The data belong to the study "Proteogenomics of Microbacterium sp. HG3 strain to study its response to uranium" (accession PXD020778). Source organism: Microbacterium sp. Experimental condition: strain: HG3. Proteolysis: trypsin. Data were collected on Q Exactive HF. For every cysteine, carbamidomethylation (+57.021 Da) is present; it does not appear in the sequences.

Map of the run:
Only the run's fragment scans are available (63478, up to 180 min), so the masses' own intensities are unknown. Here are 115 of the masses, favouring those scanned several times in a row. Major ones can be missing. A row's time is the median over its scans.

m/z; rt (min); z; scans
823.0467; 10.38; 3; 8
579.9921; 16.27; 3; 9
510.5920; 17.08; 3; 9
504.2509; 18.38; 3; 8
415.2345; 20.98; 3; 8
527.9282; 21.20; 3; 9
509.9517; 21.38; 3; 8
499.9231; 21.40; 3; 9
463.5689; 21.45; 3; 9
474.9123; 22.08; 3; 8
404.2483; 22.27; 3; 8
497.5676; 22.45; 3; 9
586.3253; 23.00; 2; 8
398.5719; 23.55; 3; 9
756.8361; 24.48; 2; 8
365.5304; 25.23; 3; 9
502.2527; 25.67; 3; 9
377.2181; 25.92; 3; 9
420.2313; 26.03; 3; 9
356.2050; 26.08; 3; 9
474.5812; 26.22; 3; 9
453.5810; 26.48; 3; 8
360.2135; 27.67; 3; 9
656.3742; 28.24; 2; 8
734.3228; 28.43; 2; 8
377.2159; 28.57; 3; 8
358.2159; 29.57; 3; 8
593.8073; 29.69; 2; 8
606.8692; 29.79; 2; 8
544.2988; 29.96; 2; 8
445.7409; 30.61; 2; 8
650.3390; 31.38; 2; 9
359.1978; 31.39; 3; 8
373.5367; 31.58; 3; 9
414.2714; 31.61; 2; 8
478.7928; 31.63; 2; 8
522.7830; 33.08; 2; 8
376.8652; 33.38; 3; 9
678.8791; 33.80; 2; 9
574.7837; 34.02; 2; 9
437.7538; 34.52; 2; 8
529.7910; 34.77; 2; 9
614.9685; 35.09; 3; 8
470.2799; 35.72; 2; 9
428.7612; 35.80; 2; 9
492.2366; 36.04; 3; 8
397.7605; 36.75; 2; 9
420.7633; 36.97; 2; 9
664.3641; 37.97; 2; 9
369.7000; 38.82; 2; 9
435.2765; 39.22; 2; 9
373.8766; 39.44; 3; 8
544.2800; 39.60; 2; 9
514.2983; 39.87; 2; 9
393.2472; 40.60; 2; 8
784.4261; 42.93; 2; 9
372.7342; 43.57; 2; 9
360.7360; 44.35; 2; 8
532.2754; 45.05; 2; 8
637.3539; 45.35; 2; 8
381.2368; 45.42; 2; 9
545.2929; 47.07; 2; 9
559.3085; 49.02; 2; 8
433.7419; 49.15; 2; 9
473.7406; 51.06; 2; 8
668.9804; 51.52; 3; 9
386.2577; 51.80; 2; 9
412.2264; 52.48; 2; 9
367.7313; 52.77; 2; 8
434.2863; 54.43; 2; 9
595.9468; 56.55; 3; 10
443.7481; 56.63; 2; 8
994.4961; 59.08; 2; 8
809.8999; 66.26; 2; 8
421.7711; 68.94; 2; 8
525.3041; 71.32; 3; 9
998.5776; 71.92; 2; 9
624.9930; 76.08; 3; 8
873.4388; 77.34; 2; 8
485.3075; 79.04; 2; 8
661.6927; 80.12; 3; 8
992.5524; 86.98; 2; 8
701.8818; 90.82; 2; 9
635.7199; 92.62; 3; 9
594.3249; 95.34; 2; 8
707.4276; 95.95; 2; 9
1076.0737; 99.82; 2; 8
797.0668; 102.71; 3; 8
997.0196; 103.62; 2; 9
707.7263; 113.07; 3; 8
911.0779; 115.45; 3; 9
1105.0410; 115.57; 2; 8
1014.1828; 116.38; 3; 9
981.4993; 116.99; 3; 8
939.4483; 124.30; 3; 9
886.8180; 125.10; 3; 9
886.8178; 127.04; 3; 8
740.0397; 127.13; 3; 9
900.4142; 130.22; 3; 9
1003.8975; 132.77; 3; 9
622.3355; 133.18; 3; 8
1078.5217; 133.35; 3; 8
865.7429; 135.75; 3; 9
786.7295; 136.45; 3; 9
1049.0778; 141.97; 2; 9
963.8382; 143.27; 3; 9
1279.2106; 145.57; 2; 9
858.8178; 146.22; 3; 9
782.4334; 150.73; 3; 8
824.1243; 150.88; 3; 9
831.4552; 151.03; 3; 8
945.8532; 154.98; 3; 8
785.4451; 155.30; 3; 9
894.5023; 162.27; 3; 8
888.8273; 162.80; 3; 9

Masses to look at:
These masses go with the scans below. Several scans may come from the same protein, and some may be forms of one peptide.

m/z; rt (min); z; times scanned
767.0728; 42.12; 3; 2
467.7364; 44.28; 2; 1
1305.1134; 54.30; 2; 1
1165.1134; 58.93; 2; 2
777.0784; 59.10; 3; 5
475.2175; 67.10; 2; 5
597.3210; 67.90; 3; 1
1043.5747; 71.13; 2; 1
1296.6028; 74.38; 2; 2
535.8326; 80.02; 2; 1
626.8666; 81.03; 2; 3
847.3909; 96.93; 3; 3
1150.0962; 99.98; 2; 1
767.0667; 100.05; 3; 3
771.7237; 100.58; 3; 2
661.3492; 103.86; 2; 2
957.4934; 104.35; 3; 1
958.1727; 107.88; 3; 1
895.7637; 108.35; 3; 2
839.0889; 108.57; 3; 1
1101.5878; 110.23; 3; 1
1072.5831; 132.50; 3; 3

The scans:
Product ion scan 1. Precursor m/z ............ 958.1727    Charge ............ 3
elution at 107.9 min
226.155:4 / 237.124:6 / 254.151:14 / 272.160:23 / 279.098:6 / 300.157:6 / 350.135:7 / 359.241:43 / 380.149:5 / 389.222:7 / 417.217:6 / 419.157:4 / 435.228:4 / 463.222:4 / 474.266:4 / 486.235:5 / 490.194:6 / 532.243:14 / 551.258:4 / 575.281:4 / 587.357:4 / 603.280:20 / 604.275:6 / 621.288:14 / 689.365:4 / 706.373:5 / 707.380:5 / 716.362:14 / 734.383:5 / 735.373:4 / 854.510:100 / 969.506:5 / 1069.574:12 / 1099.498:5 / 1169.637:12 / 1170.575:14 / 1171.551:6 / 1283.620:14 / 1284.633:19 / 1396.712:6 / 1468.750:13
Ions assigned: -
Shortlist: no reliable match
Several fragments fit a peptide of similar m/z: LGTYDAIIAAAADRSPDSIDPAVLDALR, charge 3, m/z 957.50; its peaks: b3 272.160, y3 359.241, y4 474.266, b6 621.288, y8 854.510

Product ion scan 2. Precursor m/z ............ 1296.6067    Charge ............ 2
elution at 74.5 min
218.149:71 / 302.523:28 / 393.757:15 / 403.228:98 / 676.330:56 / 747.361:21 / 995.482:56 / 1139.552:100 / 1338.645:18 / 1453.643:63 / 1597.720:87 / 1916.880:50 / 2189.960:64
Ions assigned:
mz,ion
218.149,y2
403.228,y4
676.330,y7
747.361,y8
995.482,y10
1139.552,b10
1338.645,b13
1453.643,y16
1597.720,b16
1916.880,b19
2189.960,b22
Shortlist:
  [Gln->pyro-Glu]-QNIPVFERGDGAASGDTFASADNAAK (probable, 90%)

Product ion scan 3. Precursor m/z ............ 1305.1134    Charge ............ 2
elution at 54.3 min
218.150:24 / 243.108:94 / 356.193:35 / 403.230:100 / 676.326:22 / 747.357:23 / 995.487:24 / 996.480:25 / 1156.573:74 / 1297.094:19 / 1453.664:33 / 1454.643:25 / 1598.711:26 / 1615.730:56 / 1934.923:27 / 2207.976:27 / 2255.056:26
Relative to scan 2, the neutral mass is about 17.01 Da heavier. Recurring here: that scan's y2, y4, y7, y8, y10 and y16. Shifted by that mass: that scan's b10 to 1156.573.
Ions assigned:
mz,ion
218.150,y2
243.108,b2
356.193,b3
403.230,y4
676.326,y7
747.357,y8
995.487,y10
1156.573,b10
1453.664,y16
Shortlist:
  QNIPVFERGDGAASGDTFASADNAAK (probable, 90%)

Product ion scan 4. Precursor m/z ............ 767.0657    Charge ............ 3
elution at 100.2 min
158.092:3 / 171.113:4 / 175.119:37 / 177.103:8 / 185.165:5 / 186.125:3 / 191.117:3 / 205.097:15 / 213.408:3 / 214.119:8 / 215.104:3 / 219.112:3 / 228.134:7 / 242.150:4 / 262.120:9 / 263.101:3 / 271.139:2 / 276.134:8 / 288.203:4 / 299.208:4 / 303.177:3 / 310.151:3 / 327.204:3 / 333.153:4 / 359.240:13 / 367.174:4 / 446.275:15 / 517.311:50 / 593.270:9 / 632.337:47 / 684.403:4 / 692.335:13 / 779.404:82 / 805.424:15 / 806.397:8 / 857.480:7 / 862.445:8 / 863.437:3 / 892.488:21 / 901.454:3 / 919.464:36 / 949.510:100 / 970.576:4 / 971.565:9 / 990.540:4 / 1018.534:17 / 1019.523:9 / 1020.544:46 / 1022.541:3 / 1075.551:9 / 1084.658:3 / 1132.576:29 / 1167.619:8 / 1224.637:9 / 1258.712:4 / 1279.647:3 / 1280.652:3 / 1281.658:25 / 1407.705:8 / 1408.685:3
Ions assigned:
mz,ion
158.092,y1-NH3
171.113,internal-LG
175.119,y1
177.103,internal-GF-CO
191.117,internal-FA-CO
205.097,internal-GF
214.119,internal-GGV
219.112,internal-FA
228.134,internal-LGG
242.150,internal-AGL
262.120,internal-GGF
263.101,internal-FD
271.139,internal-GGVG
276.134,internal-GFA
288.203,y2
310.151,b3
327.204,internal-VLGG
359.240,y3
367.174,b4
446.275,y4
517.311,y5
593.270,b6
632.337,y6
692.335,b7
779.404,y7
805.424,b8
862.445,b9
892.488,y8
901.454,b10-H2O
919.464,b10
949.510,y9
990.540,a11
1018.534,b11
1020.544,y10
1075.551,b12
1132.576,b13
1167.619,y11
1224.637,y12
1279.647,b14
1280.652,b14 13C
1281.658,y13
1407.705,b16
Shortlist:
  ATHGPEVLGGVGGFAGLFDASALR (confident, 99%)
Protein: Phosphoribosylformylglycinamidine cyclo-ligase (purM, A0ACD4B6V3, Microbacterium maritypicum)

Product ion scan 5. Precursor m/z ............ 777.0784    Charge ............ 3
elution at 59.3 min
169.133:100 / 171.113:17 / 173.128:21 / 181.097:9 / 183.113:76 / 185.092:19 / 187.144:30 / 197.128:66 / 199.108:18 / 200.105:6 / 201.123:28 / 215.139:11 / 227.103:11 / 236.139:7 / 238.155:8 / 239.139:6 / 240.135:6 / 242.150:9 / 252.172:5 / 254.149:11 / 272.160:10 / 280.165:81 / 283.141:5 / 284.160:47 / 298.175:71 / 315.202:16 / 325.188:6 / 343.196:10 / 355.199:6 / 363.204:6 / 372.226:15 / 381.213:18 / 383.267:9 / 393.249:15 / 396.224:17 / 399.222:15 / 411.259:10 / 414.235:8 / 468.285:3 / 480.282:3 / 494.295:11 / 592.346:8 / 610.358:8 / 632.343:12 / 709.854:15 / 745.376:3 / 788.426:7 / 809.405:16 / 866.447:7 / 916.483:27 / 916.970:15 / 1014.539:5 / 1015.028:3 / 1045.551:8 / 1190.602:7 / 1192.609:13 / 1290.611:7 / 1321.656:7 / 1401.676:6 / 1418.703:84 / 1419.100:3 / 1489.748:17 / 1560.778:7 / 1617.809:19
Ions assigned:
mz,ion
169.133,internal-PV-CO
171.113,internal-IG
173.128,a2
181.097,internal-TP-H2O
183.113,b2-H2O
187.144,internal-TI-CO
197.128,internal-PV
199.108,internal-TP
200.105,internal-GAA
201.123,b2
215.139,internal-TI
227.103,internal-PE
240.135,internal-AAP
242.150,internal-IGA
254.149,internal-TIG-H2O
272.160,internal-TIG
284.160,b3-H2O
298.175,y3-NH3
315.202,y3
343.196,internal-TIGA
355.199,y4-NH3
372.226,y4
381.213,b4-H2O
399.222,b4
411.259,internal-PVTI
468.285,internal-PVTIG
480.282,b5-H2O
632.343,y6
709.854,y12 2+
745.376,y13 2+
788.426,y7
809.405,y15 2+
916.483,y8
1014.539,y19 2+
1045.551,y9
1192.609,y10
1321.656,y11
1401.676,y12-NH3
1418.703,y12
1489.748,y13
1560.778,y14
1617.809,y15
Shortlist:
  VTTPVTIGAAPEFEQRPYGPAK (confident, 99%)
Protein: Glycine/betaine ABC transporter permease (MLI01_00620, A0A4Y4B4G6, Microbacterium maritypicum)

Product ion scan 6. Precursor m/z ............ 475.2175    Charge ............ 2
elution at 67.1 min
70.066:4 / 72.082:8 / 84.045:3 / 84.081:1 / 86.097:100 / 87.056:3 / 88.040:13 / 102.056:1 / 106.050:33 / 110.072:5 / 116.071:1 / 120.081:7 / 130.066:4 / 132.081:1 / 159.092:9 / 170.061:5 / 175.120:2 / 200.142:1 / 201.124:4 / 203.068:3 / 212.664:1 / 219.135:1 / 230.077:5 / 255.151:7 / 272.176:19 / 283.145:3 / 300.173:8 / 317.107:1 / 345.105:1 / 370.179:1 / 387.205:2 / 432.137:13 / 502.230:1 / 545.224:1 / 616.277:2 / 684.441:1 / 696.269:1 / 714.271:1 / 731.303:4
Ions assigned:
mz,ion
86.097,Imm-L/I
87.056,Imm-N
88.040,y1-H2O
106.050,y1
159.092,Imm-W
201.124,y2-H2O
203.068,internal-SD
219.135,y2
230.077,internal-DN
272.176,a2
300.173,b2
345.105,internal-DND
387.205,b3
432.137,internal-SDND
502.230,b4
545.224,y5-H2O
616.277,b5
714.271,b6-NH3
731.303,b6
Shortlist:
  WLSDNDLS (confident, 99%)
Protein: Glycine/betaine ABC transporter permease (MLI01_00620, A0A4Y4B4G6, Microbacterium maritypicum)

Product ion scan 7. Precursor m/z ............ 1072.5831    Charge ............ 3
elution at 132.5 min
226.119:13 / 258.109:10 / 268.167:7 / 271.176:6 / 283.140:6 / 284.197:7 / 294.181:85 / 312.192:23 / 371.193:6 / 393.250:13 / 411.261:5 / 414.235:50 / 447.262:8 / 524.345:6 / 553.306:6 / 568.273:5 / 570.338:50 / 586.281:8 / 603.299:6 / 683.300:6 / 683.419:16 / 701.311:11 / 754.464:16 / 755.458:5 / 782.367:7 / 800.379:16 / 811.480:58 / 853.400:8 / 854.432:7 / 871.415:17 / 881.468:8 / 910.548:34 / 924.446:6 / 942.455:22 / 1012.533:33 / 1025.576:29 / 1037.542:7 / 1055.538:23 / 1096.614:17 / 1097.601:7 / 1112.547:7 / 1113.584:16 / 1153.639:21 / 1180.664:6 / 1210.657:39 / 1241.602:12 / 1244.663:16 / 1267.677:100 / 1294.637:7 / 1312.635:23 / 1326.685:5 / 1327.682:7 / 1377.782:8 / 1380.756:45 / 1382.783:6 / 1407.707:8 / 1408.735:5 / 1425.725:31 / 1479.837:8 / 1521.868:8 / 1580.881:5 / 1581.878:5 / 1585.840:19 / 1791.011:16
Ions assigned:
mz,ion
226.119,internal-PGA
258.109,internal-GEA
283.140,internal-PGAG
294.181,internal-PLT-H2O
312.192,internal-PLT
371.193,internal-ALGE
411.261,internal-PLTV
414.235,y5
447.262,y10-NH3 2+
524.345,internal-PLTVL
553.306,y6-NH3
568.273,b7-H2O
570.338,y6
586.281,b7
683.300,b8-H2O
683.419,y7
701.311,b8
754.464,y8
782.367,b9-H2O
800.379,b9
811.480,y9
853.400,b10-H2O
871.415,b10
910.548,y10
924.446,b11-H2O
942.455,b11
1025.576,y11
1055.538,b12
1096.614,y12
1112.547,b13
1153.639,y13
1210.657,y14
1241.602,b14
1267.677,y15
1294.637,b15-H2O
1312.635,b15
1380.756,y16
1407.707,b16-H2O
1425.725,b16
1479.837,y17
1580.881,y18
1581.878,y18 13C
1791.011,y20
Shortlist:
  AGGLTDADVAALGEALPLTVLGGGADVGAIRPGAGI (confident, 99%)

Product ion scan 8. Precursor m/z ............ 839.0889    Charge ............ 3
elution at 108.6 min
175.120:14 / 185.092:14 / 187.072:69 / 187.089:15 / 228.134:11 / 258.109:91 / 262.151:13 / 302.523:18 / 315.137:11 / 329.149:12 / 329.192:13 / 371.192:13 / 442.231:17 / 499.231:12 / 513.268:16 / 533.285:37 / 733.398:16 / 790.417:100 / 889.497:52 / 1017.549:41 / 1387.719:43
Ions assigned:
mz,ion
175.120,y1
185.092,internal-PS
187.072,b2
228.134,internal-LN
258.109,b3
329.192,y3
371.192,b4
442.231,b5
499.231,internal-PSWQ
513.268,b6
533.285,y5
733.398,y7
790.417,y8
889.497,y9
1017.549,y10
1387.719,y13
Shortlist:
  DAAIAALNAEGMPSWQVGTVGFGPR (confident, 99%)
Protein: Phosphoribosylformylglycinamidine cyclo-ligase (purM, A0ACD4B6V3, Microbacterium maritypicum)

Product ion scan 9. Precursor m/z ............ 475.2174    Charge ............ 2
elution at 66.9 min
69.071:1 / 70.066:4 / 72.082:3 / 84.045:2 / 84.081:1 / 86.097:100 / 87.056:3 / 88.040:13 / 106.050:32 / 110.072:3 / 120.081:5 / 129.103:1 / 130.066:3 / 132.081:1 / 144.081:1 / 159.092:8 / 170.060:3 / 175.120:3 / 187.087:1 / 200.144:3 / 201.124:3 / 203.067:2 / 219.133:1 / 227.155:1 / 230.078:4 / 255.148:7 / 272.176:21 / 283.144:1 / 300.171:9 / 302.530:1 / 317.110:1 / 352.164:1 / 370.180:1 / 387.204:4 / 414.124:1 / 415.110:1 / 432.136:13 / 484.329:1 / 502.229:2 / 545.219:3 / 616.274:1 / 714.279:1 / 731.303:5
Same precursor as scan 6 and at about the same time. Recurring here: scan 6's b2, b3, b4, b5, b6, y1 and y2.
Ions assigned:
mz,ion
86.097,Imm-L/I
87.056,Imm-N
88.040,y1-H2O
106.050,y1
159.092,Imm-W
201.124,y2-H2O
203.067,internal-SD
219.133,y2
230.078,internal-DN
272.176,a2
300.171,b2
317.110,internal-SDN
387.204,b3
432.136,internal-SDND
502.229,b4
545.219,y5-H2O
616.274,b5
714.279,b6-NH3
731.303,b6
Shortlist:
  WLSDNDLS (confident, 99%)
Protein: Glycine/betaine ABC transporter permease (MLI01_00620, A0A4Y4B4G6, Microbacterium maritypicum)

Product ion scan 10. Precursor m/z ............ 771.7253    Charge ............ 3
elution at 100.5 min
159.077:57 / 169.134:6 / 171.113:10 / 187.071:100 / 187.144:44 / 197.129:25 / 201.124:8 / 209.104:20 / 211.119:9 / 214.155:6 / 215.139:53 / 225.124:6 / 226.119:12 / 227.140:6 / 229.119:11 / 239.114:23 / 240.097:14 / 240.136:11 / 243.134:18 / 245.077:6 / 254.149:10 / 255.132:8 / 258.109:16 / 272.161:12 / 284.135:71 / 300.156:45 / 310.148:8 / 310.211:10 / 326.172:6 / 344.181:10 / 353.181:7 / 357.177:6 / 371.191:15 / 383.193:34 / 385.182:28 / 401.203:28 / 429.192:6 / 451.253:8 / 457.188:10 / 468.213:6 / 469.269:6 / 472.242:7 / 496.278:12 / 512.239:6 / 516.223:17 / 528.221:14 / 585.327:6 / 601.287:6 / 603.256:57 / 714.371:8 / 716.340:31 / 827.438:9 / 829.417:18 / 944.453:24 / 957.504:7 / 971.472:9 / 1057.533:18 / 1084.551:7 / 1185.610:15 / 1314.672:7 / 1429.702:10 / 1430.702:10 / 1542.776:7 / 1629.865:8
Ions assigned:
mz,ion
159.077,a2
187.071,b2
187.144,internal-LT-CO
197.129,internal-LT-H2O
201.124,internal-LS
209.104,internal-HA
211.119,internal-TH-CO
215.139,internal-LT
225.124,internal-EL-H2O
229.119,internal-LD
239.114,internal-TH
240.097,internal-EQ-H2O
243.134,internal-EL
245.077,internal-DE
258.109,internal-EQ
272.161,a3
284.135,y3
300.156,b3
326.172,internal-ELT-H2O
344.181,internal-ELT
353.181,internal-LEQ-H2O
357.177,internal-QLD
371.191,internal-LEQ
383.193,b4-H2O
385.182,y4
401.203,b4
457.188,internal-SMTH
472.242,internal-TLEQ
496.278,b5-H2O
516.223,y5
603.256,y6
716.340,y7
829.417,y8
944.453,y9
1057.533,y10
1314.672,y12
1429.702,y13
1430.702,y13 13C
1542.776,y14
Shortlist:
  GELTLEQLDEKLDLLSMTHAG (confident, 99%)

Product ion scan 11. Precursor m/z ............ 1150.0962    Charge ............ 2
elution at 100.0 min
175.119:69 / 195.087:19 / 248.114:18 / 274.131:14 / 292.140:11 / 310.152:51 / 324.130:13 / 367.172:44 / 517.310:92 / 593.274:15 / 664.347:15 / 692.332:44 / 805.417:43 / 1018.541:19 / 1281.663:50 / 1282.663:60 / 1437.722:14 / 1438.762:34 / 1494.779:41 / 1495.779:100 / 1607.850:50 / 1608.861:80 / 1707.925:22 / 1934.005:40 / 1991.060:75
The same neutral mass as scan 4, in a different charge state and at about the same time. Recurring here: scan 4's b4, b6, b7, b8, b11, y1, y5 and y13.
Ions assigned:
mz,ion
175.119,y1
195.087,internal-HG
292.140,b3-H2O
310.152,b3
367.172,b4
517.310,y5
593.274,b6
664.347,a7
692.332,b7
805.417,b8
1018.541,b11
1281.663,y13
1282.663,y13 13C
1437.722,y15
1494.779,y16
1607.850,y17
1608.861,y17 13C
Shortlist:
  ATHGPEVLGGVGGFAGLFDASALR (probable, 90%)
Protein: Phosphoribosylformylglycinamidine cyclo-ligase (purM, A0ACD4B6V3, Microbacterium maritypicum)

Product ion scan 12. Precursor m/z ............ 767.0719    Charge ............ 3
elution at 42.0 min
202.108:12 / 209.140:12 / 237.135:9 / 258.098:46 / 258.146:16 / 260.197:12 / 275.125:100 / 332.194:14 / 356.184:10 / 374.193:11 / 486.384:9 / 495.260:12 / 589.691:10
Ions assigned:
mz,ion
237.135,b4 2+
258.146,y2-NH3
275.125,b2
332.194,y3
356.184,b3-H2O
374.193,b3
495.260,y4
Shortlist:
  HHVVM[Oxidation]LYTDRPGIVAVYGQK (probable, 90%)

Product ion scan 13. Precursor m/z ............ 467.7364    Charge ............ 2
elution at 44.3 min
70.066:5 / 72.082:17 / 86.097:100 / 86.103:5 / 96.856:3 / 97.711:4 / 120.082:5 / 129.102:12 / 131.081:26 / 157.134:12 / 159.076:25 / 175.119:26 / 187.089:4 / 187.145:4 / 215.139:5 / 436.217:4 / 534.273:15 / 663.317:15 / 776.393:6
Ions assigned:
mz,ion
86.097,Imm-L/I
131.081,a2
159.076,b2
175.119,y1
534.273,y4
663.317,y5
776.393,y6
Shortlist:
  SALEMIDR (confident, 99%)

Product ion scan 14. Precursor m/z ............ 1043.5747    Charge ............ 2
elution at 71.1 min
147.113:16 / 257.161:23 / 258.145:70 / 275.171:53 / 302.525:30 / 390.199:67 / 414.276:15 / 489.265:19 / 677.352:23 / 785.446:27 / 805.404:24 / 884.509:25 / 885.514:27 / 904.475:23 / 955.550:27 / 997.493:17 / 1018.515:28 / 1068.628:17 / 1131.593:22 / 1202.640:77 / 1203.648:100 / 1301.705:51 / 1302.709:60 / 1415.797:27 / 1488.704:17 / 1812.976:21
Ions assigned:
mz,ion
147.113,y1
257.161,y2-H2O
258.145,y2-NH3
275.171,y2
390.199,y3
414.276,b4
489.265,y4
677.352,y6
785.446,b7
805.404,y7
884.509,b8
885.514,b8 13C
904.475,y8
955.550,b9
1018.515,y9
1068.628,b10
1131.593,y10
1202.640,y11
1203.648,y11 13C
1301.705,y12
1302.709,y12 13C
Shortlist:
  KLTAEELVALNVQSTVDQK (confident, 99%)
Protein: Glycine/betaine ABC transporter permease (MLI01_00620, A0A4Y4B4G6, Microbacterium maritypicum)

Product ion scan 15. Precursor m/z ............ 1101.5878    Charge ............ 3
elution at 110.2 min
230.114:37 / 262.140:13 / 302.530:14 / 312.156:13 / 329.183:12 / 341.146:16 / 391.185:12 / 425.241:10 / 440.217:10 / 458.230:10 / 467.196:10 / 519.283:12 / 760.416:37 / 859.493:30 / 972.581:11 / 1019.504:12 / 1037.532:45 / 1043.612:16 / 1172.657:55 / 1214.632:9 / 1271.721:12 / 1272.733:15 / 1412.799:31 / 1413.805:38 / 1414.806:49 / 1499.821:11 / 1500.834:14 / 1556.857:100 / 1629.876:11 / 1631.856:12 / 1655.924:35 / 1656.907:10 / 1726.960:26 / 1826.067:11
Ions assigned: -
Shortlist: unidentified
Several fragments fit a peptide of similar m/z: ELSIKHDVDPNEVVAVGDLVEALVLQKEDK, charge 3, m/z 1101.25; its peaks: y2 262.140, y3 391.185, y6 760.416, y7 859.493, b9 1037.532, y9 1043.612, y10 1172.657, y11 1271.721, y14 1556.857, y15 1655.924, y16 1726.960

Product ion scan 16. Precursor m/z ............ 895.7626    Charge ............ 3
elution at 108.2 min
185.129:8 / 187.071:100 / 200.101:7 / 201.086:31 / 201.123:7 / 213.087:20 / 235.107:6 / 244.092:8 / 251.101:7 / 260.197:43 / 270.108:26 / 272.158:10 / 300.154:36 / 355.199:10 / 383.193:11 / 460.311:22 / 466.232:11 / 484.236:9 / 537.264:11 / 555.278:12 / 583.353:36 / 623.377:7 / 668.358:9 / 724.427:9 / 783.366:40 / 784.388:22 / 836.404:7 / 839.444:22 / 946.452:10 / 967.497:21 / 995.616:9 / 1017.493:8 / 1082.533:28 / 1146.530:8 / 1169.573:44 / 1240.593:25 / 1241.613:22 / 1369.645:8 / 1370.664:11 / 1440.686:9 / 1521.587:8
Ions assigned:
mz,ion
185.129,internal-AL
187.071,b2
201.086,internal-AE
201.123,internal-TV
213.087,internal-PD
235.107,internal-YA
244.092,internal-DQ
260.197,y2
270.108,internal-PDG
272.158,a3
300.154,b3
383.193,internal-LPDG
460.311,y4
484.236,internal-PDGLT
555.278,internal-PDGLTA
623.377,y5
724.427,y6
836.404,b9-H2O
839.444,y7
967.497,b10
1082.533,b11
1169.573,y10
1240.593,y11
1241.613,y23-NH3 2+
1369.645,y12
1440.686,y13
Shortlist:
  DALPDGLTALDYAEASDQDTYTVLK (confident, 99%)
Protein: Glycine/betaine ABC transporter permease (MLI01_00620, A0A4Y4B4G6, Microbacterium maritypicum)

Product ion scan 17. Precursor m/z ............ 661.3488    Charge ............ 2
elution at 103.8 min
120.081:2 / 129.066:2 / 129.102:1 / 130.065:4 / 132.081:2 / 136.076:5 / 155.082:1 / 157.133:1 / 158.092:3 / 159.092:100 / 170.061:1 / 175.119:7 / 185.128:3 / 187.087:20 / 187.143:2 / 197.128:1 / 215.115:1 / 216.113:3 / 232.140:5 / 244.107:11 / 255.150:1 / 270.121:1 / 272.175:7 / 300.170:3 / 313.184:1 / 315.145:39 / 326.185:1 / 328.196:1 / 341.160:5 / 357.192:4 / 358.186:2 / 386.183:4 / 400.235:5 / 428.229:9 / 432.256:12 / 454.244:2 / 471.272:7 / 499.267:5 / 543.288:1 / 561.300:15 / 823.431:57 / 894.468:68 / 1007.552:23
Ions assigned:
mz,ion
129.066,b2
136.076,Imm-Y
157.133,internal-LA-CO
158.092,y1-NH3
159.092,Imm-W
175.119,y1
185.128,internal-LA
215.115,y2-NH3
216.113,internal-GW-CO
232.140,y2
244.107,internal-GW
272.175,internal-WL-CO
300.170,internal-WL
315.145,b3
328.196,y3-NH3
357.192,internal-GWL
400.235,a4
428.229,b4
432.256,y4
471.272,a5
499.267,b5
543.288,y5-H2O
561.300,y5
823.431,y7
894.468,y8
1007.552,y9
Shortlist:
  AGWLAYVESLGR (confident, 99%)

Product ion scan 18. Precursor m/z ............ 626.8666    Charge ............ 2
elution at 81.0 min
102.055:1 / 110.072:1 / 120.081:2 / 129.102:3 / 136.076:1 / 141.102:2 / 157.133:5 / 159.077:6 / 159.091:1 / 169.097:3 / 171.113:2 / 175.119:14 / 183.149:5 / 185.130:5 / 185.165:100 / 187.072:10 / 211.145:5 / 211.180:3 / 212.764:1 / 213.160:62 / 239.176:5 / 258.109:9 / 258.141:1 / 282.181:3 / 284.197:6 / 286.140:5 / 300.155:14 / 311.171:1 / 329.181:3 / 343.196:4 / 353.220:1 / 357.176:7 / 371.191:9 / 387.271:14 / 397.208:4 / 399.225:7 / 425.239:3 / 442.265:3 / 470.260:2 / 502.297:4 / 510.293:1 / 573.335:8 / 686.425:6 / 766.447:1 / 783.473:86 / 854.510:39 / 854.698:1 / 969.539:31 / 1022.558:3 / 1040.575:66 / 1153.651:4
Ions assigned:
mz,ion
141.102,internal-AP-CO
157.133,internal-LA-CO
159.077,internal-AD-CO
169.097,internal-AP
175.119,y1
183.149,internal-PL-CO
185.130,internal-LA
185.165,a2
187.072,internal-AD
211.145,internal-PL
213.160,b2
258.109,internal-ADA
282.181,internal-APL
284.197,b3
300.155,internal-LAD
353.220,internal-APLA
371.191,internal-LADA
387.271,y3
397.208,internal-DAPL
399.225,b4
442.265,a5
470.260,b5
502.297,y4
510.293,internal-PLADL
573.335,y5
686.425,y6
766.447,y7-NH3
783.473,y7
854.510,y8
969.539,y9
1022.558,y10-H2O
1040.575,y10
1153.651,y11
Shortlist:
  VLADAPLADLVR (confident, 99%)

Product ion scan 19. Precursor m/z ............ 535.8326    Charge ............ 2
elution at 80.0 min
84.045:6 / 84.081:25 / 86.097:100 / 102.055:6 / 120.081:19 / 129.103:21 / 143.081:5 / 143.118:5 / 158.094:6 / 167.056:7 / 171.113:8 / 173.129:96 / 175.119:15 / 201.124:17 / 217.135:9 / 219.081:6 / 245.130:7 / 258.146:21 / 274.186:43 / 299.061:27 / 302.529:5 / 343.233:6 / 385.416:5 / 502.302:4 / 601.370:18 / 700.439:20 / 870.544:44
Ions assigned:
mz,ion
86.097,Imm-L/I
143.118,internal-IG-CO
158.094,y1-NH3
171.113,internal-IG
173.129,a2
175.119,y1
201.124,b2
258.146,b3
274.186,y2
502.302,y4
601.370,y5
700.439,y6
870.544,y8
Shortlist:
  SIGLVVLDVR (confident, 99%)

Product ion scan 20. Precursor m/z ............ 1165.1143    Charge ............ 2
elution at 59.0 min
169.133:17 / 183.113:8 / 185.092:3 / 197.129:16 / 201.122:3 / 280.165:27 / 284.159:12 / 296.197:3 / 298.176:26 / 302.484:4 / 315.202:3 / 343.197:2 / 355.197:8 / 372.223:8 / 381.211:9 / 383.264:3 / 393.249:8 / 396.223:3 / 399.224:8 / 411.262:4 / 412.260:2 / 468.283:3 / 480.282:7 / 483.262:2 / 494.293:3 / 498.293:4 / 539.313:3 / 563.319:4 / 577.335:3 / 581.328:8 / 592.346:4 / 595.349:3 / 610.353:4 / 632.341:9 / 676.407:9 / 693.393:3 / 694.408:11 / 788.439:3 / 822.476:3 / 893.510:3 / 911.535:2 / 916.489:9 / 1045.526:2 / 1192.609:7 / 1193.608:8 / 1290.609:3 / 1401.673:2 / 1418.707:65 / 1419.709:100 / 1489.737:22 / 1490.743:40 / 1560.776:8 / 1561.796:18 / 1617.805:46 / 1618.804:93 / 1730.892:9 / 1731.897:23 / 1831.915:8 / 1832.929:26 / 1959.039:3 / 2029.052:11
The same neutral mass as scan 5, in a different charge state and at about the same time. Shared peaks include scan 5's y6, y7, y8, y10, y12, y13, y14 and y15.
Ions assigned:
mz,ion
169.133,internal-PV-CO
183.113,b2-H2O
197.129,internal-PV
201.122,b2
284.159,b3-H2O
298.176,y3-NH3
315.202,y3
343.197,internal-TIGA
355.197,y4-NH3
372.223,y4
381.211,b4-H2O
399.224,b4
411.262,internal-PVTI
468.283,internal-PVTIG
480.282,b5-H2O
498.293,b5
539.313,internal-PVTIGA
581.328,b6-H2O
632.341,y6
694.408,b7-H2O
788.439,y7
822.476,b9-H2O
893.510,b10-H2O
916.489,y8
1045.526,y9
1192.609,y10
1193.608,y10 13C
1401.673,y12-NH3
1418.707,y12
1419.709,y12 13C
1489.737,y13
1560.776,y14
1617.805,y15
1730.892,y16
1831.915,y17
Shortlist:
  VTTPVTIGAAPEFEQRPYGPAK (confident, 99%)
Protein: Glycine/betaine ABC transporter permease (MLI01_00620, A0A4Y4B4G6, Microbacterium maritypicum)

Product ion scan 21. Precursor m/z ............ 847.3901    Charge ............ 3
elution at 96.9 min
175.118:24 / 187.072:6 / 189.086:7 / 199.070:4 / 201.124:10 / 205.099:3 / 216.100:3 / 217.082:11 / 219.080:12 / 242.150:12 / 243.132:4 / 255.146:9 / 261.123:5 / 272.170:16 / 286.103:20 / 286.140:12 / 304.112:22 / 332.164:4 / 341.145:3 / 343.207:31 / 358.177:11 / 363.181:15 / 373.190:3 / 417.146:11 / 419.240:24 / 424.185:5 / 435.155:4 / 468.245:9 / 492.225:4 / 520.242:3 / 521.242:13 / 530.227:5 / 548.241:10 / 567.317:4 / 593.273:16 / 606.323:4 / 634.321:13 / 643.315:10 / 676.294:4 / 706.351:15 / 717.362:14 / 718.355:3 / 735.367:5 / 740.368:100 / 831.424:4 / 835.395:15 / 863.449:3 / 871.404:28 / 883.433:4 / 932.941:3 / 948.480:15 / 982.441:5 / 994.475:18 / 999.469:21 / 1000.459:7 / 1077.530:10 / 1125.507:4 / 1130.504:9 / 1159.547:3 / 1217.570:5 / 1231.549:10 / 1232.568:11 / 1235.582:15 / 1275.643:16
Ions assigned:
mz,ion
175.118,y1
189.086,a2
199.070,b2-H2O
217.082,b2
219.080,internal-SM
242.150,internal-LQ
255.146,y2-NH3
261.123,internal-PY
272.170,y2
286.103,b3-H2O
304.112,b3
332.164,internal-SML
343.207,y3
358.177,internal-PPY
373.190,internal-MLQ
417.146,b4-H2O
424.185,internal-PYY
435.155,b4
520.242,a5
530.227,b5-H2O
548.241,b5
634.321,internal-PPYYL
643.315,y6
676.294,b6
735.367,internal-PPYYLT
740.368,y7
871.404,y8
932.941,y16 2+
982.441,y9-NH3
999.469,y9
1130.504,y10
1231.549,y11
Shortlist:
  SESMLQPPYYLTMQMPGQDAPR (confident, 99%)
Probably co-isolated: EGVVTVEESQTFGTELELTEGMR, charge 3, m/z 847.74; its peaks: b2 187.072, b3 286.140, y3 363.181, y4 492.225, y5 593.273, y6 706.351, y7 835.395, y8 948.480, b11 1159.547, y11 1235.582

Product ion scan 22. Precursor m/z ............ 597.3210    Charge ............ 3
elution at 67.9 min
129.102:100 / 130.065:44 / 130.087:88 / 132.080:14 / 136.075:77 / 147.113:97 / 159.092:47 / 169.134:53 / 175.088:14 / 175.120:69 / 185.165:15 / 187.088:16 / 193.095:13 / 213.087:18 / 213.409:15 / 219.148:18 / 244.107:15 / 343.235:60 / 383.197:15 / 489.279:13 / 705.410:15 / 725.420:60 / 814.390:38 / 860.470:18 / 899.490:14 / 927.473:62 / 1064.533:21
Ions assigned:
mz,ion
129.102,y1-H2O
130.087,y1-NH3
147.113,y1
213.087,internal-PD
343.235,y3
725.420,y7
814.390,b6
927.473,b7
1064.533,b8
Shortlist:
  RFSFFELHPDVAPVK selected as M+1 (probable, 90%)

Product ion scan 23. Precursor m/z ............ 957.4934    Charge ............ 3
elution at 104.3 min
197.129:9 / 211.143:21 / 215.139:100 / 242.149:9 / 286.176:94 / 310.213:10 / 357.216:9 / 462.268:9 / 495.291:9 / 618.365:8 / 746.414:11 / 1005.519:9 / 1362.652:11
Ions assigned:
mz,ion
197.129,b2-H2O
211.143,internal-PI
215.139,b2
286.176,b3
310.213,internal-PIV
357.216,b4
462.268,y4
495.291,internal-PIVNA
618.365,y6
746.414,y8
1005.519,y10
1362.652,y13
Shortlist:
  TIAAPIVNAFASDHVDELMQGAGVSLSR selected as M+1 (probable, 85%)
  something else (unlikely, 15%)
Protein: Aldo/keto reductase (PWF71_09635, A0AAJ5SJL3, Microbacterium maritypicum)

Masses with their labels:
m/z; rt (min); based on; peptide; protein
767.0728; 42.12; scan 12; HHVVM[Oxidation]LYTDRPGIVAVYGQK; -
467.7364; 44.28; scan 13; SALEMIDR; -
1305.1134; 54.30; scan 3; QNIPVFERGDGAASGDTFASADNAAK; -
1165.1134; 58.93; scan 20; VTTPVTIGAAPEFEQRPYGPAK; Glycine/betaine ABC transporter permease (A0A4Y4B4G6)
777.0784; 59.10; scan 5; VTTPVTIGAAPEFEQRPYGPAK; Glycine/betaine ABC transporter permease (A0A4Y4B4G6)
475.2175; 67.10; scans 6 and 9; WLSDNDLS; Glycine/betaine ABC transporter permease (A0A4Y4B4G6)
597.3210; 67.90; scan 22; RFSFFELHPDVAPVK selected as M+1; -
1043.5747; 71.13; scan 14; KLTAEELVALNVQSTVDQK; Glycine/betaine ABC transporter permease (A0A4Y4B4G6)
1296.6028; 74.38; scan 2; [Gln->pyro-Glu]-QNIPVFERGDGAASGDTFASADNAAK; -
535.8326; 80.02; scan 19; SIGLVVLDVR; -
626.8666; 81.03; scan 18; VLADAPLADLVR; -
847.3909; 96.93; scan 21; SESMLQPPYYLTMQMPGQDAPR; -
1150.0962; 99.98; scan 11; ATHGPEVLGGVGGFAGLFDASALR; purM
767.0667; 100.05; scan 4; ATHGPEVLGGVGGFAGLFDASALR; purM
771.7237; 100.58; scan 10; GELTLEQLDEKLDLLSMTHAG; -
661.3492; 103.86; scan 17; AGWLAYVESLGR; -
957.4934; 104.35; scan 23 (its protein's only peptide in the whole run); TIAAPIVNAFASDHVDELMQGAGVSLSR selected as M+1; Aldo/keto reductase (A0AAJ5SJL3) (rests on one peptide)
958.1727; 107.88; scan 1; unlabelled; -
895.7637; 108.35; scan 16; DALPDGLTALDYAEASDQDTYTVLK; Glycine/betaine ABC transporter permease (A0A4Y4B4G6)
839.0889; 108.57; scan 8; DAAIAALNAEGMPSWQVGTVGFGPR; purM
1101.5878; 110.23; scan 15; unlabelled; -
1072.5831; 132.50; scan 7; AGGLTDADVAALGEALPLTVLGGGADVGAIRPGAGI; -

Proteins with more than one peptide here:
- Scans 4, 8 and 11: 2 peptides of Phosphoribosylformylglycinamidine cyclo-ligase (purM, A0ACD4B6V3, Microbacterium maritypicum). These scans cover residues 32-55 and 324-348 of its 376 residues.
- Scans 5, 6, 9, 14, 16 and 20: 4 peptides of Glycine/betaine ABC transporter permease (MLI01_00620, A0A4Y4B4G6, Microbacterium maritypicum). These scans cover residues 127-151, 168-189, 270-288 and 297-304 of its 304 residues.